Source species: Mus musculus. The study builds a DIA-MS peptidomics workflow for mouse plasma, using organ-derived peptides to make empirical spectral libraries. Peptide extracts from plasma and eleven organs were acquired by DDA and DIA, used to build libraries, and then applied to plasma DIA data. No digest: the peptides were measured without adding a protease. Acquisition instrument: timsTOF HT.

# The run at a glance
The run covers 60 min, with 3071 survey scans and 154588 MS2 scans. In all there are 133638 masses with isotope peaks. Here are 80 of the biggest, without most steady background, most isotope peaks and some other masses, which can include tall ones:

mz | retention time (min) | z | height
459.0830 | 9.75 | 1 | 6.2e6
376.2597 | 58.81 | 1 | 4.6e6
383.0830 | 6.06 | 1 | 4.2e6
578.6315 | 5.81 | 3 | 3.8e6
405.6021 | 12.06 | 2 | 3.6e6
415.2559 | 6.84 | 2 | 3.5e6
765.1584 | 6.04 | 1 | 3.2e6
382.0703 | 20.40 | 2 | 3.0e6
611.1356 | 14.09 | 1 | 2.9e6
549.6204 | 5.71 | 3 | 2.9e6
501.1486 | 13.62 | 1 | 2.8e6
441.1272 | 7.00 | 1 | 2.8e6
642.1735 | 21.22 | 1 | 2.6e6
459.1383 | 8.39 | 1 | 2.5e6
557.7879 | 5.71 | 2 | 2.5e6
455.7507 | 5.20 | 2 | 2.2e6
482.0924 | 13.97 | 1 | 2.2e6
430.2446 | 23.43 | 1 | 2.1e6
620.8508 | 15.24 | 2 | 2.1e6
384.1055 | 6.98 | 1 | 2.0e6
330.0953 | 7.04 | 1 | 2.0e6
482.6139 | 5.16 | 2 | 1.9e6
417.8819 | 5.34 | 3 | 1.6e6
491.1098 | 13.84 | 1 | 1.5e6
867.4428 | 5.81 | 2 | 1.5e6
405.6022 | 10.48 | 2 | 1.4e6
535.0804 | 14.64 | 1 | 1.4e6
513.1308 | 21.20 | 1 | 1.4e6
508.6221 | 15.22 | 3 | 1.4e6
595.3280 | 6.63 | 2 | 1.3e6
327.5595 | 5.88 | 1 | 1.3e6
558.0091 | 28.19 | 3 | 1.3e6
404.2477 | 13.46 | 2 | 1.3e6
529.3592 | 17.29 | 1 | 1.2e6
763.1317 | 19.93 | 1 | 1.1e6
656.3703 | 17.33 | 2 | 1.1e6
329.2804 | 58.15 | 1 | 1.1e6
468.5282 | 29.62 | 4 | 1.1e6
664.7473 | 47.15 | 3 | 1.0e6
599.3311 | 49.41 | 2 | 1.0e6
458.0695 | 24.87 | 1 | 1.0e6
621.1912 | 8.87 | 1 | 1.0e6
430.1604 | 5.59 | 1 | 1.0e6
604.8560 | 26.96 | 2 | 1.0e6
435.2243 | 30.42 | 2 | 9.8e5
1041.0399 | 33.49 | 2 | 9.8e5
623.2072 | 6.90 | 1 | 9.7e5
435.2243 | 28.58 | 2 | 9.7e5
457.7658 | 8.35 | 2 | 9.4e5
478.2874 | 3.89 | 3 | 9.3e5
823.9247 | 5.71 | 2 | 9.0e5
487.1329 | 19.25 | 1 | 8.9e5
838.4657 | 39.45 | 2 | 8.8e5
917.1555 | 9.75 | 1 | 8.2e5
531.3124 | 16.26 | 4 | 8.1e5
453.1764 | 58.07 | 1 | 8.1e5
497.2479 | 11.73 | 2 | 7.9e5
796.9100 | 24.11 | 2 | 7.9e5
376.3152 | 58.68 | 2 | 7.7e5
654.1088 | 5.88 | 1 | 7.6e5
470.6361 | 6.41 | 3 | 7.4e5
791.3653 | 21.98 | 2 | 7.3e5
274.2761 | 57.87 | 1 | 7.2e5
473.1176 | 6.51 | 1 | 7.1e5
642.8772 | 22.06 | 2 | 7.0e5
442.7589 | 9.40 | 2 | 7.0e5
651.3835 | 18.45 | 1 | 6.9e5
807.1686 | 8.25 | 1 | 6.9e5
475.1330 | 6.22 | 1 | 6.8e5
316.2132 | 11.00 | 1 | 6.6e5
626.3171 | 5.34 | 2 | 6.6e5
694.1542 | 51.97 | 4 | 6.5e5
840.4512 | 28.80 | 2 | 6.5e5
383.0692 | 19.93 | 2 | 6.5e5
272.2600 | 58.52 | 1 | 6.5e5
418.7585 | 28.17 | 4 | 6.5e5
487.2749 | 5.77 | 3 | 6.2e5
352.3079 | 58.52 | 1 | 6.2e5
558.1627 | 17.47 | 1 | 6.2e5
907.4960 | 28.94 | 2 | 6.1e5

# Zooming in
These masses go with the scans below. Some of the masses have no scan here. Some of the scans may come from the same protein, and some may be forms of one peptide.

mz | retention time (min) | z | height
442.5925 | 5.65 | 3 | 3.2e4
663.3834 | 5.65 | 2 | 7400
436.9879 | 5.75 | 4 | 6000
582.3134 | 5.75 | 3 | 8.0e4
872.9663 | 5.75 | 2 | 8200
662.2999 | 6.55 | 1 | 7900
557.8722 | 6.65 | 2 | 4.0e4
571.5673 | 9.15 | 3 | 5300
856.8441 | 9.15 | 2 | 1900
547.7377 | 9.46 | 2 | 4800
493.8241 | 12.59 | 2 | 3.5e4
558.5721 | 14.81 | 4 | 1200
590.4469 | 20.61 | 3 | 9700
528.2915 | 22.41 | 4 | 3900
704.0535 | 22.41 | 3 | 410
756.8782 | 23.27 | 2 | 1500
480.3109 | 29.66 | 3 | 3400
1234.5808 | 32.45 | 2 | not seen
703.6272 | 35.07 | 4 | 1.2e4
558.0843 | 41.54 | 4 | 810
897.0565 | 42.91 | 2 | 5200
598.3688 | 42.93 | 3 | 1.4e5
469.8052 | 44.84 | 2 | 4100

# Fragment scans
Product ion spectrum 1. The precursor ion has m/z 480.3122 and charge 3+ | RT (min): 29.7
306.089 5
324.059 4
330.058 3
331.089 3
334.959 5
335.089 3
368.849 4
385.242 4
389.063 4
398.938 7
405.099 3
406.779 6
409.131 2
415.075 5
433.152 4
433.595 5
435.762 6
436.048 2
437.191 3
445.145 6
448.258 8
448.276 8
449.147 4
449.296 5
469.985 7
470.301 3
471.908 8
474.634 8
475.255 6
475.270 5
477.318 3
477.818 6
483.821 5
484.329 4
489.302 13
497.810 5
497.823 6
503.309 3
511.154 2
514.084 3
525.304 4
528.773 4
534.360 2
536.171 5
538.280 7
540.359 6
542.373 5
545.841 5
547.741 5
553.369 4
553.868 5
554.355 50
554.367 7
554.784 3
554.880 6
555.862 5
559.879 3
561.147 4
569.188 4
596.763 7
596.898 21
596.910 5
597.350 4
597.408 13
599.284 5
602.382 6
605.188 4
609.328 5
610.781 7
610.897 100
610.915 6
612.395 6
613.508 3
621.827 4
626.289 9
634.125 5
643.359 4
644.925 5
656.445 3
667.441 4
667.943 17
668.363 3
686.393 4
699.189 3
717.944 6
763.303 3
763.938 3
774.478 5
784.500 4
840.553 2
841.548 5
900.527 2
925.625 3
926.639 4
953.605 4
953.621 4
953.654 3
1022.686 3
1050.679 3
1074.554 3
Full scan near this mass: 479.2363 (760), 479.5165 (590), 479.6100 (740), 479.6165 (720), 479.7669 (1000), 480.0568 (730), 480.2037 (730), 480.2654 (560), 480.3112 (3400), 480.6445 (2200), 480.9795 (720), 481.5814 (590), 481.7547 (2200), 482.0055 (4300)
Best match: KSRNKLILPGLIS
ID confidence: 0.85
Lower-ranked matches: none found
Protein: Selenium-binding protein 2 (Selenbp2, Q63836) (or a close relative)
Peak annotations: 953.654 (y(9)), 612.395 (y(11)^2), 840.553 (b(7)), 953.621 (b(8)), 477.318 (b(8)^2), 1050.679 (b(9)), 554.355 (b(10)^2), 610.897 (b(11)^2), 667.441 (b(12)^2), 597.350 (b(5)-NH3), 545.841 (b(10)-NH3^2), 602.382 (b(11)-NH3^2), 1022.686 (a(9)), 474.634 (precursor-NH3^3)

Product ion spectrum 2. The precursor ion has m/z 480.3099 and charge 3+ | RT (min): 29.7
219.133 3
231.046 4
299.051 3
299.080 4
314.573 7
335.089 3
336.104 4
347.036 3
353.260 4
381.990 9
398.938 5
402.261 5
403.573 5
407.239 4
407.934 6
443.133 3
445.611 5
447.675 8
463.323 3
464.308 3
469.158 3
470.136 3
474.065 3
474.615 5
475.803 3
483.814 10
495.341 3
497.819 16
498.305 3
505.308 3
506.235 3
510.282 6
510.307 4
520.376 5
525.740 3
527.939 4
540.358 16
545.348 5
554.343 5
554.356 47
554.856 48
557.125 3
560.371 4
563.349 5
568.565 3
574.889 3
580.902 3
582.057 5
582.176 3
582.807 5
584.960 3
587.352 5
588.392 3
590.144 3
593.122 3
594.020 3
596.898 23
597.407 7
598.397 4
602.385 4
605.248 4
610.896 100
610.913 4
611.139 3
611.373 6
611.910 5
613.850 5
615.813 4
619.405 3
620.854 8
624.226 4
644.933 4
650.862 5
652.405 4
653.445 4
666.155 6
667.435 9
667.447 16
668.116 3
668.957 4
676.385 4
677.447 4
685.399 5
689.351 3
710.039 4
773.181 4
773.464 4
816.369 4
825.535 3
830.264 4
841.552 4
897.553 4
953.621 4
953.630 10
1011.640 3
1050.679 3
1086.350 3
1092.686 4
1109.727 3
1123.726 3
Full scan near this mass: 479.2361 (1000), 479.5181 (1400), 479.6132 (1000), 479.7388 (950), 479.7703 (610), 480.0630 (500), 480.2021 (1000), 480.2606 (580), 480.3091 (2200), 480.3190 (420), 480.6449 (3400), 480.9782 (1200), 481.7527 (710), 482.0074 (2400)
The same precursor as scan 1 and at about the same time. Shared peaks include that scan's b(8), b(9), b(10)^2, b(11)^2 and b(12)^2.
Best match: KSRNKLILPGLIS
ID confidence: 0.85
Lower-ranked matches: none found
Protein: Selenium-binding protein 2 (Selenbp2, Q63836) (or a close relative)
Peak annotations: 219.133 (y(2)), 825.535 (y(8)), 953.630 (y(9)), 953.621 (b(8)), 1050.679 (b(9)), 554.356 (b(10)^2), 610.896 (b(11)^2), 667.435 (b(12)^2), 545.348 (b(10)-H2O^2), 602.385 (b(11)-NH3^2), 554.856 (b(10)^2 13C)

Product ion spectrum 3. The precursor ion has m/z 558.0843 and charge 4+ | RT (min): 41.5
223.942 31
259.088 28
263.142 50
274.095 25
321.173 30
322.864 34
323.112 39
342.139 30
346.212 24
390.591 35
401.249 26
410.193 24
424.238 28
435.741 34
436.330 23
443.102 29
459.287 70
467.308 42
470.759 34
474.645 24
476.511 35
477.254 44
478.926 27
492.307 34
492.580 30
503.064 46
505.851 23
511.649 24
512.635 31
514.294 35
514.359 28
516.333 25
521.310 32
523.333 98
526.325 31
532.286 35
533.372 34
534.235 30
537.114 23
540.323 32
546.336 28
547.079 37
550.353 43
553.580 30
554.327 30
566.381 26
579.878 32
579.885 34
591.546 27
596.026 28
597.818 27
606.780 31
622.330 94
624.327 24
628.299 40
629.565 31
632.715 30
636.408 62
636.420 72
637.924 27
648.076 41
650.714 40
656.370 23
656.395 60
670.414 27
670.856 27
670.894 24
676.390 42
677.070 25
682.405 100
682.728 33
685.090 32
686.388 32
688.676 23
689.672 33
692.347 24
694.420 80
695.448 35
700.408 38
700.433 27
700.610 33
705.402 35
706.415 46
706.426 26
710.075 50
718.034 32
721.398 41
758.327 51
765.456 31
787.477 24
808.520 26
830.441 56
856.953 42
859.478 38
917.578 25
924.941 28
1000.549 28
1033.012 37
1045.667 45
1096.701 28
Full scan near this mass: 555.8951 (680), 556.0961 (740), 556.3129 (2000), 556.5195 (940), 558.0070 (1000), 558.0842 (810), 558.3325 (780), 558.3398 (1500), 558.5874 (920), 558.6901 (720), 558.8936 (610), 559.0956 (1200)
Best match: AISRDLSSQLLKVLGTRKLM
ID confidence: 0.99
Lower-ranked matches: none found
Protein: Cytoplasmic dynein 1 heavy chain 1 (Dync1h1, Q9JHU4)
Peak annotations: 263.142 (y(2)), 705.402 (y(6)), 917.578 (y(8)), 459.287 (y(8)^2), 1045.667 (y(9)), 523.333 (y(9)^2), 579.878 (y(10)^2), 636.420 (y(11)^2), 700.433 (y(12)^2), 787.477 (y(14)^2), 682.405 (y(18)^3), 540.323 (y(19)^4), 656.370 (b(6)), 830.441 (b(8)), 706.415 (b(13)^2), 656.395 (b(18)^3), 553.580 (precursor-H2O^4)

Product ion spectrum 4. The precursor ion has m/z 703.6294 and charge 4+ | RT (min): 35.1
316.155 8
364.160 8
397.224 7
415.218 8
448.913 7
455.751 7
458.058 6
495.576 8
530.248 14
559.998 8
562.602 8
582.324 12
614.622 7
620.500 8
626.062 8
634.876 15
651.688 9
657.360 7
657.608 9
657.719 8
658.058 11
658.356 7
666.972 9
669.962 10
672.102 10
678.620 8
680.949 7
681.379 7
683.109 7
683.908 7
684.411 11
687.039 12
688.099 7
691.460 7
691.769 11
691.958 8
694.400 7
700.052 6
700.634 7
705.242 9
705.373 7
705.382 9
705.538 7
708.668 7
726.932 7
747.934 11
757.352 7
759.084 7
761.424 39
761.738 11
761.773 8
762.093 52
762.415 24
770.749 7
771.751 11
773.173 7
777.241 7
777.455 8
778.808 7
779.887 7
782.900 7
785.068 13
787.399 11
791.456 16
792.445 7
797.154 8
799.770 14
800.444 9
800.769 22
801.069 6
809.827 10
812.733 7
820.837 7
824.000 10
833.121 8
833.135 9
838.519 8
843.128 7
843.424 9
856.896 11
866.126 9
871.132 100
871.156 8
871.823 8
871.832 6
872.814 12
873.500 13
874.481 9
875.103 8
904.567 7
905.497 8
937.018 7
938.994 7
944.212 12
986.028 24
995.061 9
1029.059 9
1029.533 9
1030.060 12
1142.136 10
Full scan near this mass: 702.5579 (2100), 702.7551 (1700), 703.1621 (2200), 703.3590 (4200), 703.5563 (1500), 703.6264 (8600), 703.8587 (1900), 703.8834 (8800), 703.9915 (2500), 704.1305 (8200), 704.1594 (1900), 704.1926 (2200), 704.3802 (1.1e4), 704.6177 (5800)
Best match: TVDVDPKSPQYSQVIHRLPMPYLK
ID confidence: 0.90
Lower-ranked matches: none found
Protein: Selenium-binding protein 2 (Selenbp2, Q63836) (or a close relative)
Peak annotations: 683.908 (y(11)^2), 747.934 (y(12)^2), 791.456 (y(13)^2), 582.324 (y(14)^3), 937.018 (y(15)^2), 657.360 (y(16)^3), 1029.059 (y(17)^2), 761.424 (y(19)^3), 799.770 (y(20)^3), 871.132 (y(22)^3), 316.155 (b(3)), 415.218 (b(4)), 530.248 (b(5)), 684.411 (y(11)^2 13C)

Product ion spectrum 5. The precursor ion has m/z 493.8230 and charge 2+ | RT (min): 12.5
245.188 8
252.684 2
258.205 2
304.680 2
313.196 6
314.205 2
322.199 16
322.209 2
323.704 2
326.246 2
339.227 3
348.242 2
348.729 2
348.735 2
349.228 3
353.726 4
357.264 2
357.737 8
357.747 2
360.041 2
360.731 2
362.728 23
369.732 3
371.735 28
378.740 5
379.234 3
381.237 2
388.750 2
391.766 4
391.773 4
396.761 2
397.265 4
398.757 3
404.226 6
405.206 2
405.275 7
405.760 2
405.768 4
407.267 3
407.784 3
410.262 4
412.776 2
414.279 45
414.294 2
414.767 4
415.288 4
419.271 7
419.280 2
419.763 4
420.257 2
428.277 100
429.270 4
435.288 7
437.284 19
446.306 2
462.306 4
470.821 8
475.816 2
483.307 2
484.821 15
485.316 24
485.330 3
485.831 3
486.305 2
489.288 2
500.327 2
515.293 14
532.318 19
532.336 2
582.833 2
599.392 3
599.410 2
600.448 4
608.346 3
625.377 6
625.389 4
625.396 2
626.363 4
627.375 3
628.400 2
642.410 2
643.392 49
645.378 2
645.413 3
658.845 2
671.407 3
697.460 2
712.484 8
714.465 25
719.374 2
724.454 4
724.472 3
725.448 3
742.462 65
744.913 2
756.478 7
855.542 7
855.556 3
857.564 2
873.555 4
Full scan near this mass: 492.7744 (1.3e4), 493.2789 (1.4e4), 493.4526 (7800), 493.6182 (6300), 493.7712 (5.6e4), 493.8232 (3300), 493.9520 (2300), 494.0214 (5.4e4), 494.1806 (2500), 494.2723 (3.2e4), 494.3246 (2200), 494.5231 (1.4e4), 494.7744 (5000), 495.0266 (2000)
Best match: [Acetyl]-TSRKKVLL
ID confidence: 0.95
Lower-ranked matches: none found
Protein: Ras-related protein Rab-7a (Rab7a, P51150)
Peak annotations: 245.188 (y(2)), 600.448 (y(5)), 515.293 (b(4)), 643.392 (b(5)), 322.199 (b(5)^2), 742.462 (b(6)), 371.735 (b(6)^2), 855.542 (b(7)), 428.277 (b(7)^2), 326.246 (y(3)-H2O), 625.377 (b(5)-H2O), 626.363 (b(5)-NH3), 313.196 (b(5)-H2O^2), 724.454 (b(6)-H2O), 362.728 (b(6)-H2O^2), 419.271 (b(7)-H2O^2), 419.763 (b(7)-NH3^2), 714.465 (a(6)), 484.821 (precursor-H2O^2), 485.316 (precursor-NH3^2)

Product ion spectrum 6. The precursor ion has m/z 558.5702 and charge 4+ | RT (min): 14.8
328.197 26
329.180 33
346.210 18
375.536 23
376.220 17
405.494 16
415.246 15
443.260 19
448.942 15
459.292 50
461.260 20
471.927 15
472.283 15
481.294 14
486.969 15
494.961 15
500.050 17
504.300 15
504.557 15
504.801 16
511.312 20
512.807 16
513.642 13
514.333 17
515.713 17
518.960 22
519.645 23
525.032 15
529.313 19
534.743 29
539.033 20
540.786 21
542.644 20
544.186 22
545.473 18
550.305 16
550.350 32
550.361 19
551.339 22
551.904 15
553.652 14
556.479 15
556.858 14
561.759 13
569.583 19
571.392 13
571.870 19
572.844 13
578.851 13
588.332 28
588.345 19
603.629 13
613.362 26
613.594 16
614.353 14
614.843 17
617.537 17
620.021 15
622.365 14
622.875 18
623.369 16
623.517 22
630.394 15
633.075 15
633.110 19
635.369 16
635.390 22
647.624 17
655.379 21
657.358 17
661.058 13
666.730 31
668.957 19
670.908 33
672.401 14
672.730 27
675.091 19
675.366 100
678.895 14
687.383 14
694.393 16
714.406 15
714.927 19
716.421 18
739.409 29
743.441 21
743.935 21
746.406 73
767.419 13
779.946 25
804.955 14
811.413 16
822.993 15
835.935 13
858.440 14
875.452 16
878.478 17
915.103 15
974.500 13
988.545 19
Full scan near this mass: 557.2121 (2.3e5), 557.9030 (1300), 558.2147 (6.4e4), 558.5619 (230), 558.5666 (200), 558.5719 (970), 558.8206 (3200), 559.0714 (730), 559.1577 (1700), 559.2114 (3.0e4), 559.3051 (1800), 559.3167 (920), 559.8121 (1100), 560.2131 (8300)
Best match: SEPRAPKLHKVIEASEIQAK
ID confidence: 0.90
Lower-ranked matches: none found
Protein: Selenium-binding protein 2 (Selenbp2, Q63836) (or a close relative)
Peak annotations: 346.210 (y(3)), 459.292 (y(4)), 588.332 (y(5)), 675.366 (y(6)), 746.406 (y(7)), 875.452 (y(8)), 988.545 (y(9)), 672.401 (y(18)^3), 572.844 (b(10)^2), 622.365 (b(11)^2), 415.246 (b(11)^3), 743.441 (b(13)^2), 519.645 (b(14)^3), 328.197 (y(3)-H2O), 329.180 (y(3)-NH3), 657.358 (y(6)-H2O), 613.362 (b(11)-H2O^2), 878.478 (b(16)-NH3^2), 550.350 (PRAPK internal)

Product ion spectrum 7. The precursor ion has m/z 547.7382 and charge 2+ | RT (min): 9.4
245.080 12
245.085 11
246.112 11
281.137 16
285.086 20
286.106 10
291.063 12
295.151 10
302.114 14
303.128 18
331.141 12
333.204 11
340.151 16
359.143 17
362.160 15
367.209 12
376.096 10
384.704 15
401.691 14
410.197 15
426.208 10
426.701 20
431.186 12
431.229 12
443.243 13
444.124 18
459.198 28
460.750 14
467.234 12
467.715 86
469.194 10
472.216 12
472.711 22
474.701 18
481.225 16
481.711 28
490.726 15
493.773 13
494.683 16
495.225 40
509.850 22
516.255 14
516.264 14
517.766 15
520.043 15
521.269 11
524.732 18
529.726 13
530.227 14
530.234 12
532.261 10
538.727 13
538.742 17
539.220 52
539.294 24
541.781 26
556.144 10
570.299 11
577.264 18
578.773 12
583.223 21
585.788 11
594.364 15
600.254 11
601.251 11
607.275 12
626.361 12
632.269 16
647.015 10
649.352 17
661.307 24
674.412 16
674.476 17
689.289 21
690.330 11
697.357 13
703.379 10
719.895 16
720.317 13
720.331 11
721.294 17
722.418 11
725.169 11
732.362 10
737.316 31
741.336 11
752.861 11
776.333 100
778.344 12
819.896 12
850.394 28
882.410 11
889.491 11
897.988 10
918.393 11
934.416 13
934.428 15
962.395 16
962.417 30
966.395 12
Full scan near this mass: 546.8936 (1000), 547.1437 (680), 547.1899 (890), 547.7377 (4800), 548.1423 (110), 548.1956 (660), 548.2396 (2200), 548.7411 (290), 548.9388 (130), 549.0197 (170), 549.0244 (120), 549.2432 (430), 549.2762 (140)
Best match: DELHHSGWN
ID confidence: 0.99
Lower-ranked matches: none found
Protein: Selenium-binding protein 2 (Selenbp2, Q63836) (or a close relative)
Peak annotations: 600.254 (y(5)), 737.316 (y(6)), 850.394 (y(7)), 245.080 (b(2)), 495.225 (b(4)), 632.269 (b(5)), 776.333 (b(7)), 962.417 (b(8)), 481.711 (b(8)^2), 302.114 (y(2)-NH3), 583.223 (y(5)-NH3), 481.225 (y(8)-H2O^2), 340.151 (b(3)-H2O), 472.711 (b(8)-H2O^2), 934.416 (a(8)), 538.727 (precursor-H2O^2), 539.220 (precursor-NH3^2), 331.141 (SGW internal), 362.160 (HHS internal)

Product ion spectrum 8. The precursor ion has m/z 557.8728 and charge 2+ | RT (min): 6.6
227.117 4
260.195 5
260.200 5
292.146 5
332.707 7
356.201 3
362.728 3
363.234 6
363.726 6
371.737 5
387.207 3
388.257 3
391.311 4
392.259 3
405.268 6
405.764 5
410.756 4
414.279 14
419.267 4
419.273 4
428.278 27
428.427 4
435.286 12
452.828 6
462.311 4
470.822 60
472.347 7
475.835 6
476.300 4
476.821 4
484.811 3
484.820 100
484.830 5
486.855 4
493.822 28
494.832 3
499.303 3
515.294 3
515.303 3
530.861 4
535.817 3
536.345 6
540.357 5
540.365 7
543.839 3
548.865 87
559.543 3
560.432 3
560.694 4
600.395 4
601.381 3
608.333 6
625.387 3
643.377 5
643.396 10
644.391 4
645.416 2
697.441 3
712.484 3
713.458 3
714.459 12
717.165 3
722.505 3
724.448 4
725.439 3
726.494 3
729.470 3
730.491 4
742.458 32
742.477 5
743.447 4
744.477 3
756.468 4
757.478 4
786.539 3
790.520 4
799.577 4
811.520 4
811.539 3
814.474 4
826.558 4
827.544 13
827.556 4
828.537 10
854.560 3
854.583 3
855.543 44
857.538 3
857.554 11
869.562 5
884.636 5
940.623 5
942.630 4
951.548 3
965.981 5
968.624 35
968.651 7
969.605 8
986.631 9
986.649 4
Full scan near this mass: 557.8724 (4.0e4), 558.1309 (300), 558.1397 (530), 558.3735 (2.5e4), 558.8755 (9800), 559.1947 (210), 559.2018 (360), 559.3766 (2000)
Compared with scan 5, this peptide measures about 128.10 Da heavier. The peaks in common include scan 5's b(4), b(5), b(6), b(6)^2, b(7) and b(7)^2.
Best match: [Acetyl]-TSRKKVLLK
ID confidence: 0.99
Lower-ranked matches: none found
Protein: Ras-related protein Rab-7a (Rab7a, P51150)
Peak annotations: 260.195 (y(2)), 472.347 (y(4)), 884.636 (y(7)), 515.294 (b(4)), 643.396 (b(5)), 742.458 (b(6)), 371.737 (b(6)^2), 855.543 (b(7)), 428.278 (b(7)^2), 968.624 (b(8)), 484.820 (b(8)^2), 625.387 (b(5)-H2O), 724.448 (b(6)-H2O), 725.439 (b(6)-NH3), 362.728 (b(6)-H2O^2), 419.267 (b(7)-H2O^2), 476.300 (b(8)-NH3^2), 714.459 (a(6)), 827.544 (a(7)), 548.865 (precursor-H2O^2)

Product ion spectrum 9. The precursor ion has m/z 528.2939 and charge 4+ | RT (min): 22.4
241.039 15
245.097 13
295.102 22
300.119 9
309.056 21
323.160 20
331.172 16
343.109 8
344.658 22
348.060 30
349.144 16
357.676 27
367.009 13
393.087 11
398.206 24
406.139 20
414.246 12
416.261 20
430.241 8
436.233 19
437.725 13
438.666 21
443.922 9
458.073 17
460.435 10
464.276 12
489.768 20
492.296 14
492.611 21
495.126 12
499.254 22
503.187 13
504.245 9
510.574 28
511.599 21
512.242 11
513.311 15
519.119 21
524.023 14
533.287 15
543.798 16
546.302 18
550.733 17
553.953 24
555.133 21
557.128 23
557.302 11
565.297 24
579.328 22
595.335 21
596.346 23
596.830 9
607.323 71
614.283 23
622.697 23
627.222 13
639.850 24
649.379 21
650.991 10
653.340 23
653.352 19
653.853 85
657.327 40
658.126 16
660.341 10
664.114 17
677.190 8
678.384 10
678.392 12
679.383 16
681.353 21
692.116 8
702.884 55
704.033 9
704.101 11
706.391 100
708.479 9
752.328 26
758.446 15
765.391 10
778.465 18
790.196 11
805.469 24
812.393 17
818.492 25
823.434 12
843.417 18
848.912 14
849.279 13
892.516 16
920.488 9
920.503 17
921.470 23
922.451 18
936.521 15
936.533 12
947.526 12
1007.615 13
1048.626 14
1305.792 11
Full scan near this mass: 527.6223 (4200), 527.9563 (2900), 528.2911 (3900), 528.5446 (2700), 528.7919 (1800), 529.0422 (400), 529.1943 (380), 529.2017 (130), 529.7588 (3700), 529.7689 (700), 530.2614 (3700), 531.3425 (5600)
Best match: SSRIYVVDVGSEPRAPKLH
ID confidence: 0.90
Lower-ranked matches: none found
Protein: Selenium-binding protein 2 (Selenbp2, Q63836) (or a close relative)
Peak annotations: 818.492 (y(7)), 546.302 (y(10)^2), 653.352 (y(12)^2), 702.884 (y(13)^2), 331.172 (b(3)), 607.323 (b(5)), 706.391 (b(6)), 805.469 (b(7)), 920.488 (b(8)), 579.328 (a(5)), 678.392 (a(6))

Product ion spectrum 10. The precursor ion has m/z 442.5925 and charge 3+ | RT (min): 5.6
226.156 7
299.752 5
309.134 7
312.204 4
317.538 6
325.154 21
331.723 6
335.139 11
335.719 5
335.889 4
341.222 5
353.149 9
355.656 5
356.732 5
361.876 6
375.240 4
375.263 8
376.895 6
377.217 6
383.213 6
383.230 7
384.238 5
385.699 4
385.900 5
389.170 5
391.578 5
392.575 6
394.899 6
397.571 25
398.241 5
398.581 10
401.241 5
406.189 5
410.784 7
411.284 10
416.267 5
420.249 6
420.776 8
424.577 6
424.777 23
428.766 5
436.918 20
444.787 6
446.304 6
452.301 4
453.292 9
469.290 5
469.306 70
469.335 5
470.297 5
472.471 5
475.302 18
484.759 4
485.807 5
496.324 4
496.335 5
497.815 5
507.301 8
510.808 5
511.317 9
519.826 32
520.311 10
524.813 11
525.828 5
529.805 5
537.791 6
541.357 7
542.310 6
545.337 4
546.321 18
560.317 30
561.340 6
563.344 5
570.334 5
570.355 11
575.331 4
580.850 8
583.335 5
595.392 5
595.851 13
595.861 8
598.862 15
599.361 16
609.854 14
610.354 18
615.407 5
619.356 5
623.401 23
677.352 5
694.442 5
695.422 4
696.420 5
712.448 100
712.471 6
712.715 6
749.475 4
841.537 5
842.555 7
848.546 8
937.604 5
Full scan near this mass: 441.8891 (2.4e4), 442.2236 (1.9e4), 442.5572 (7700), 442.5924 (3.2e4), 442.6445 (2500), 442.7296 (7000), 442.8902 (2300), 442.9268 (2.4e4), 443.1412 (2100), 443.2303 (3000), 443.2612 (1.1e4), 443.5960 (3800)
Best match: EGTTPKPKRAAVA
ID confidence: 0.99
Lower-ranked matches: none found
Protein: Large ribosomal subunit protein eL37 (Rpl37, Q9D823)
Peak annotations: 615.407 (y(6)), 712.448 (y(7)), 356.732 (y(7)^2), 420.776 (y(8)^2), 937.604 (y(9)), 469.306 (y(9)^2), 519.826 (y(10)^2), 570.355 (y(11)^2), 598.862 (y(12)^2), 389.170 (b(4)), 695.422 (y(7)-NH3), 511.317 (y(10)-NH3^2), 561.340 (y(11)-H2O^2), 524.813 (b(10)-H2O^2), 560.317 (b(11)-H2O^2), 609.854 (b(12)-H2O^2), 610.354 (b(12)-NH3^2), 436.918 (precursor-NH3^3), 623.401 (PKRAAV internal), 599.361 (y(12)^2 13C)

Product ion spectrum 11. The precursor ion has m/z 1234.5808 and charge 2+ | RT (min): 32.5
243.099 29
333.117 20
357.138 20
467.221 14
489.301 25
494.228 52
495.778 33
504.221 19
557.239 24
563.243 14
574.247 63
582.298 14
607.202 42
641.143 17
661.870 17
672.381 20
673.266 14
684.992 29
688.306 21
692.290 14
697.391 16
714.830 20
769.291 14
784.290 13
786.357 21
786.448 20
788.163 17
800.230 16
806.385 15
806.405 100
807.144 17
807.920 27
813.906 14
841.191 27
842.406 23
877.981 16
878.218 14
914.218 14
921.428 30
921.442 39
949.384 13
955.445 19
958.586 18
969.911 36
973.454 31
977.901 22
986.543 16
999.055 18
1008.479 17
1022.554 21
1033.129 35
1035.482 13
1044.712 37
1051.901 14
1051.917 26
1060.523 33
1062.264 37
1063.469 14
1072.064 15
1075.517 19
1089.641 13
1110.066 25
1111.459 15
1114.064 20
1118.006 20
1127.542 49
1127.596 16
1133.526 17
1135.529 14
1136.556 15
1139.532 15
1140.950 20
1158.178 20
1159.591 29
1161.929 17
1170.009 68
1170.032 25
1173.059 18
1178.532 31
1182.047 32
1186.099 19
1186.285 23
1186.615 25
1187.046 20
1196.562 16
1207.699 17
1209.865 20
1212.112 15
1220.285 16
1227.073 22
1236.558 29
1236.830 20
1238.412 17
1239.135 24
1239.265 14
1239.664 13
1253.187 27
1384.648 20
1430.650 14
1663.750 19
Best match: NTGTEAPDYLATVDVDPKSPQYS
ID confidence: 0.90
Lower-ranked matches: none found
Protein: Selenium-binding protein 2 (Selenbp2, Q63836) (or a close relative)
Peak annotations: 494.228 (y(4)), 806.405 (y(7)), 921.428 (y(8)), 1135.529 (y(10)), 574.247 (b(6)), 949.384 (b(9)), 1133.526 (b(11)), 1182.047 (b(22)^2), 563.243 (y(5)-H2O), 1118.006 (y(21)-H2O^2), 357.138 (b(4)-NH3), 769.291 (b(8)-NH3), 1430.650 (b(14)-H2O), 1173.059 (b(22)-H2O^2)

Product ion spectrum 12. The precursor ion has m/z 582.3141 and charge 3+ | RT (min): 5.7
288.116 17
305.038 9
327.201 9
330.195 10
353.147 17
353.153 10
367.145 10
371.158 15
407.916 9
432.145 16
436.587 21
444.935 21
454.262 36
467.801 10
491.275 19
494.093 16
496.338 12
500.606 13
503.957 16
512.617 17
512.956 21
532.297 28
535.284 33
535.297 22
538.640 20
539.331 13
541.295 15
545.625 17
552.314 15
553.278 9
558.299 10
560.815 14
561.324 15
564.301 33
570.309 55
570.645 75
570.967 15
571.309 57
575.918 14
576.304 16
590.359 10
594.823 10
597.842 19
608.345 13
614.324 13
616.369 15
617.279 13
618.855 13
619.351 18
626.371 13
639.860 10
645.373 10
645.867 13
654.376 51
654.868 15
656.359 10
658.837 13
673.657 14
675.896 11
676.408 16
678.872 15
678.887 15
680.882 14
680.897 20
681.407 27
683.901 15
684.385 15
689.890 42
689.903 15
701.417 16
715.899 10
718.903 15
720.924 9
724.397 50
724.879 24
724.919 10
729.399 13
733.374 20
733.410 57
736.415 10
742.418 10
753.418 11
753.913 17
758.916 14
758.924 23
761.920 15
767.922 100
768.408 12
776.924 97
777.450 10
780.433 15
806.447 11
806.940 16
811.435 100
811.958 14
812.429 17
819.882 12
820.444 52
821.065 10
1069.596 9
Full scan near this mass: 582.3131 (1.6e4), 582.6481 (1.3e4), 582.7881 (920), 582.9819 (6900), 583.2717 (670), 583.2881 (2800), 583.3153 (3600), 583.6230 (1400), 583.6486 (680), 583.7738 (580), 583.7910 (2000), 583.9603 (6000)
Best match: EGTTPKPKRAAVAASSSS
ID confidence: 0.99
Lower-ranked matches: none found
Protein: Large ribosomal subunit protein eL37 (Rpl37, Q9D823)
Peak annotations: 367.145 (y(4)), 678.887 (y(14)^2), 729.399 (y(15)^2), 288.116 (b(3)), 614.324 (b(6)), 618.855 (b(12)^2), 654.376 (b(13)^2), 689.890 (b(14)^2), 733.410 (b(15)^2), 776.924 (b(16)^2), 820.444 (b(17)^2), 371.158 (b(4)-H2O), 560.815 (b(11)-NH3^2), 645.373 (b(13)-H2O^2), 645.867 (b(13)-NH3^2), 680.882 (b(14)-H2O^2), 724.397 (b(15)-H2O^2), 767.922 (b(16)-H2O^2), 768.408 (b(16)-NH3^2), 811.435 (b(17)-H2O^2), 576.304 (precursor-H2O^3), 327.201 (TPK internal)

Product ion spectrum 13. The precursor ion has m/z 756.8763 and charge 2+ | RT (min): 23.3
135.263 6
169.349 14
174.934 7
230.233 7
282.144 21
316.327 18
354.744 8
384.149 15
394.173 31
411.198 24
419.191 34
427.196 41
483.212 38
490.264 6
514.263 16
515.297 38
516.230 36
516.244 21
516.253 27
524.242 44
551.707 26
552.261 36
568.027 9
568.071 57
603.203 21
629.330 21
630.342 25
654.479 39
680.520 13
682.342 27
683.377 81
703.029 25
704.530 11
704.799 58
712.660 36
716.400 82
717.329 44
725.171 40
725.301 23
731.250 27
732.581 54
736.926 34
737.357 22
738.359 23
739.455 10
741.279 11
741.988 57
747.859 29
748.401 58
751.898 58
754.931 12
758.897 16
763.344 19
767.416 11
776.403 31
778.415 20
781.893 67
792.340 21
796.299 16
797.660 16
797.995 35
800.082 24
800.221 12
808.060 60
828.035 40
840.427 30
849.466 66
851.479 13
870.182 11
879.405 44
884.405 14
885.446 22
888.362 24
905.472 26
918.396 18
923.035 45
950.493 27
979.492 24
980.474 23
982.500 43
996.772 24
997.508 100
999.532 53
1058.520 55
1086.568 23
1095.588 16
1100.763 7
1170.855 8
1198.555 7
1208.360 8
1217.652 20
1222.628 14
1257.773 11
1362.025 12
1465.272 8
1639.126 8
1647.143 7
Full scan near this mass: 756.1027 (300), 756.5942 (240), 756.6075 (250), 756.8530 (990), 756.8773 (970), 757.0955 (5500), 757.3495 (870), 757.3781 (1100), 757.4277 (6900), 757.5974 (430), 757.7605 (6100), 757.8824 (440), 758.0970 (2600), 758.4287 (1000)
Best match: TTHSPNVFLPQGQS
ID confidence: 0.99
Lower-ranked matches: none found
Protein: Nephrocystin-3 (Nphp3, Q7TNH6)
Peak annotations: 419.191 (y(4)), 516.244 (y(5)), 629.330 (y(6)), 776.403 (y(7)), 1086.568 (y(10)), 427.196 (b(4)), 524.242 (b(5)), 737.357 (b(7)), 997.508 (b(9)), 1222.628 (b(11)), 979.492 (b(9)-H2O), 980.474 (b(9)-NH3), 747.859 (precursor-H2O^2)

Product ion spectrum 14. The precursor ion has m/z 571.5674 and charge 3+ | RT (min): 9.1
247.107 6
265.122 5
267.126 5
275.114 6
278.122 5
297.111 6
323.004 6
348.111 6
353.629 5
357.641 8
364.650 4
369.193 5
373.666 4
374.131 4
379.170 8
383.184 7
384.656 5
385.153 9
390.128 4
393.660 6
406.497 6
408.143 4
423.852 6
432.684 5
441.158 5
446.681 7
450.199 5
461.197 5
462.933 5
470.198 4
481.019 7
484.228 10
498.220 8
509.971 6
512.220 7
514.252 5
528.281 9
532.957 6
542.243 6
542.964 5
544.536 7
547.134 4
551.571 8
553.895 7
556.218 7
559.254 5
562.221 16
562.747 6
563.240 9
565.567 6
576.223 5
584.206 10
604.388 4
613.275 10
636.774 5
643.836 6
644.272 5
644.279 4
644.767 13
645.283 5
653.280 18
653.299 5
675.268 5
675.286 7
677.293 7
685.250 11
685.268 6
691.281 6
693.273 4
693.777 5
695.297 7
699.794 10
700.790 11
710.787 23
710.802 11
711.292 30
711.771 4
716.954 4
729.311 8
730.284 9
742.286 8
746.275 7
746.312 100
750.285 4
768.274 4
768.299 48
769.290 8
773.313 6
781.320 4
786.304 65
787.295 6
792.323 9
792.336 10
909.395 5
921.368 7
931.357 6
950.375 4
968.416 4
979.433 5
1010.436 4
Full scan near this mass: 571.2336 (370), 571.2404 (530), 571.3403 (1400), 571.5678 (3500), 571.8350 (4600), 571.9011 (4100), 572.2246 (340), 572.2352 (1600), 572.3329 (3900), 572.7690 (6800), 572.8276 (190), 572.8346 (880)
Best match: EYDGHTTYPSHQYD
ID confidence: 0.99
Lower-ranked matches: none found
Protein: Flavin reductase (NADPH) (Blvrb, Q923D2)
Peak annotations: 297.111 (y(2)), 562.221 (y(4)), 746.312 (y(6)), 373.666 (y(6)^2), 1010.436 (y(8)), 653.280 (y(11)^2), 710.787 (y(12)^2), 792.323 (y(13)^2), 408.143 (b(3)), 644.767 (b(11)^2), 364.650 (y(6)-H2O^2), 446.681 (y(7)-NH3^2), 644.272 (y(11)-H2O^2), 390.128 (b(3)-H2O), 584.206 (b(5)-H2O), 685.250 (b(6)-H2O), 786.304 (b(7)-H2O), 393.660 (b(7)-H2O^2), 699.794 (b(12)-H2O^2), 781.320 (b(13)-H2O^2), 265.122 (a(2)), 565.567 (precursor-H2O^3), 613.275 (PSHQY internal), 711.292 (y(12)^2 13C)

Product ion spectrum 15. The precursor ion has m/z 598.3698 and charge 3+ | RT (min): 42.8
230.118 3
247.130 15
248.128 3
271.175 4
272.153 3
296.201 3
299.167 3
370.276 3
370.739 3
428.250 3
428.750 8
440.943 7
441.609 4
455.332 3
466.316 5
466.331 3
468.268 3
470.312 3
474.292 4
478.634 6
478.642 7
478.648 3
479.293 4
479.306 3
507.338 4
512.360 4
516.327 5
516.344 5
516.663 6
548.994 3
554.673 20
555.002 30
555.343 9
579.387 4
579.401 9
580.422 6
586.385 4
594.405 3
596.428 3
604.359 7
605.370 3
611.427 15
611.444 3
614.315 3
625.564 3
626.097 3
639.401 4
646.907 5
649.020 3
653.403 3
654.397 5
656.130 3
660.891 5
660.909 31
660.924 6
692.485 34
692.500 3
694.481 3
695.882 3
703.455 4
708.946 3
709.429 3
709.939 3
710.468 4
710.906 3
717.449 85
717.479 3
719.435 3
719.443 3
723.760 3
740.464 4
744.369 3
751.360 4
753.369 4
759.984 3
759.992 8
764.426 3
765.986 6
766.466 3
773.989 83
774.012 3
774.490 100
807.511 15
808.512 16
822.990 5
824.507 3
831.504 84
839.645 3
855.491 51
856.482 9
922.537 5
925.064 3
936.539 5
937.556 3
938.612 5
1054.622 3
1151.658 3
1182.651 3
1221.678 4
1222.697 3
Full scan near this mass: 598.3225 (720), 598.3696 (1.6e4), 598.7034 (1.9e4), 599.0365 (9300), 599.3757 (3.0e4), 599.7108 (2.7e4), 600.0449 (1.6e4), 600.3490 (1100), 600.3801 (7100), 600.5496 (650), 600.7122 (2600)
Best match: KIKAAVEDPRVLLLDL
ID confidence: 0.99
Lower-ranked matches: none found
Protein: Dihydrolipoyllysine-residue succinyltransferase component of 2-oxoglutarate dehydrogenase complex, mitochondrial (Dlst, Q9D2G2)
Peak annotations: 247.130 (y(2)), 586.385 (y(5)), 938.612 (y(8)), 1182.651 (y(10)), 370.276 (b(3)), 512.360 (b(5)), 611.427 (b(6)), 740.464 (b(7)), 370.739 (b(7)^2), 855.491 (b(8)), 428.250 (b(8)^2), 604.359 (b(11)^2), 660.909 (b(12)^2), 717.449 (b(13)^2), 773.989 (b(14)^2), 831.504 (b(15)^2), 594.405 (b(6)-NH3), 468.268 (b(9)-NH3^2), 708.946 (b(13)-NH3^2), 822.990 (b(15)-NH3^2), 466.316 (PRVL internal), 579.401 (PRVLL internal), 692.485 (PRVLLL internal), 774.490 (b(14)^2 13C)

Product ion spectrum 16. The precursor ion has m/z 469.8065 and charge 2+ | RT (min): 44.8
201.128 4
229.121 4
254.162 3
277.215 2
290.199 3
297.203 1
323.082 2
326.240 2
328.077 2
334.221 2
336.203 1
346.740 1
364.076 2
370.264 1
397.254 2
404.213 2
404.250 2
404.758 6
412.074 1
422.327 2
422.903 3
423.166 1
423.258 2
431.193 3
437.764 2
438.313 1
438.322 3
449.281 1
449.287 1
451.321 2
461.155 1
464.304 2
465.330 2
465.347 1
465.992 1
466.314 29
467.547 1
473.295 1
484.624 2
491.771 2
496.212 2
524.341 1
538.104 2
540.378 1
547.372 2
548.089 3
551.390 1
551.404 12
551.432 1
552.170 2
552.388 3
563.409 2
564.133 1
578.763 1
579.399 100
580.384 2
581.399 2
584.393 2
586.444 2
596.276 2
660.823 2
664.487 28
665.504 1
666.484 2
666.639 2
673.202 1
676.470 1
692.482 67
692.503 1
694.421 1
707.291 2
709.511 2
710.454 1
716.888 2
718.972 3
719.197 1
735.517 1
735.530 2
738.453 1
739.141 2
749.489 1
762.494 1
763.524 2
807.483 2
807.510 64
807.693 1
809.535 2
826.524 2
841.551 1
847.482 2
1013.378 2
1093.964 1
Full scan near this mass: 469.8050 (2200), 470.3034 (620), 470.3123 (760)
Best match: PRVLLLDL
ID confidence: 0.99
Lower-ranked matches: none found
Protein: Dihydrolipoyllysine-residue succinyltransferase component of 2-oxoglutarate dehydrogenase complex, mitochondrial (Dlst, Q9D2G2)
Peak annotations: 473.295 (y(4)), 841.551 (y(7)), 254.162 (b(2)), 466.314 (b(4)), 579.399 (b(5)), 290.199 (b(5)^2), 692.482 (b(6)), 346.740 (b(6)^2), 807.510 (b(7)), 229.121 (y(2)-H2O), 336.203 (b(3)-NH3), 449.287 (b(4)-NH3), 438.322 (a(4)), 551.404 (a(5)), 664.487 (a(6))

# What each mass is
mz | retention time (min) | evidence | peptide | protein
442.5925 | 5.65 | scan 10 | EGTTPKPKRAAVA | Rpl37
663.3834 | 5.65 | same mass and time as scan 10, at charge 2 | EGTTPKPKRAAVA | Rpl37
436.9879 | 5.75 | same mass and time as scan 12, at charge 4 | EGTTPKPKRAAVAASSSS | Rpl37
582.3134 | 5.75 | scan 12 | EGTTPKPKRAAVAASSSS | Rpl37
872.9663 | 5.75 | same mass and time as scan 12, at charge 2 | EGTTPKPKRAAVAASSSS | Rpl37
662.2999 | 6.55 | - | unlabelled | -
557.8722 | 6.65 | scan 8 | [Acetyl]-TSRKKVLLK | Rab7a
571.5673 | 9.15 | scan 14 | EYDGHTTYPSHQYD | Blvrb
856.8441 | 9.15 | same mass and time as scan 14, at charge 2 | EYDGHTTYPSHQYD | Blvrb
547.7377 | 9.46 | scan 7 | DELHHSGWN | Selenbp2 (or a close relative)
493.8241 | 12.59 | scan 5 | [Acetyl]-TSRKKVLL | Rab7a
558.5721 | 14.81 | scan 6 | SEPRAPKLHKVIEASEIQAK | Selenbp2 (or a close relative)
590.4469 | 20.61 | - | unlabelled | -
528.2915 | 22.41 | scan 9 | SSRIYVVDVGSEPRAPKLH | Selenbp2 (or a close relative)
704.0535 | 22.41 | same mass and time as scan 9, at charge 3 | SSRIYVVDVGSEPRAPKLH | Selenbp2 (or a close relative)
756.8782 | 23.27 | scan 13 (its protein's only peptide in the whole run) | TTHSPNVFLPQGQS | Nphp3 (rests on one peptide)
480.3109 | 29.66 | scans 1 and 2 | KSRNKLILPGLIS | Selenbp2 (or a close relative)
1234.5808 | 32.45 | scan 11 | NTGTEAPDYLATVDVDPKSPQYS | Selenbp2 (or a close relative)
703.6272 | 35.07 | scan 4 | TVDVDPKSPQYSQVIHRLPMPYLK | Selenbp2 (or a close relative)
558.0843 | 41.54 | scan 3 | AISRDLSSQLLKVLGTRKLM | Dync1h1
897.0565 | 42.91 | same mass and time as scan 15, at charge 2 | KIKAAVEDPRVLLLDL | Dlst
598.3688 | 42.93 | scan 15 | KIKAAVEDPRVLLLDL | Dlst
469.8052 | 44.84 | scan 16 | PRVLLLDL | Dlst

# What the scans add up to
- Scans 1, 2, 4, 6, 7, 9 and 11: 6 peptides of Selenium-binding protein 2 (Selenbp2, Q63836). These scans cover residues 35-78 and 89-130 of its 472 residues. Each could also come from a close relative.
- Scans 5 and 8: 2 peptides of Ras-related protein Rab-7a (Rab7a, P51150). These scans cover residues 2-10 of its 207 residues.
- Scans 10 and 12: 2 peptides of Large ribosomal subunit protein eL37 (Rpl37, Q9D823). These scans cover residues 80-97 of its 97 residues.
- Scans 15 and 16: 2 peptides of Dihydrolipoyllysine-residue succinyltransferase component of 2-oxoglutarate dehydrogenase complex, mitochondrial (Dlst, Q9D2G2). These scans cover residues 439-454 of its 454 residues.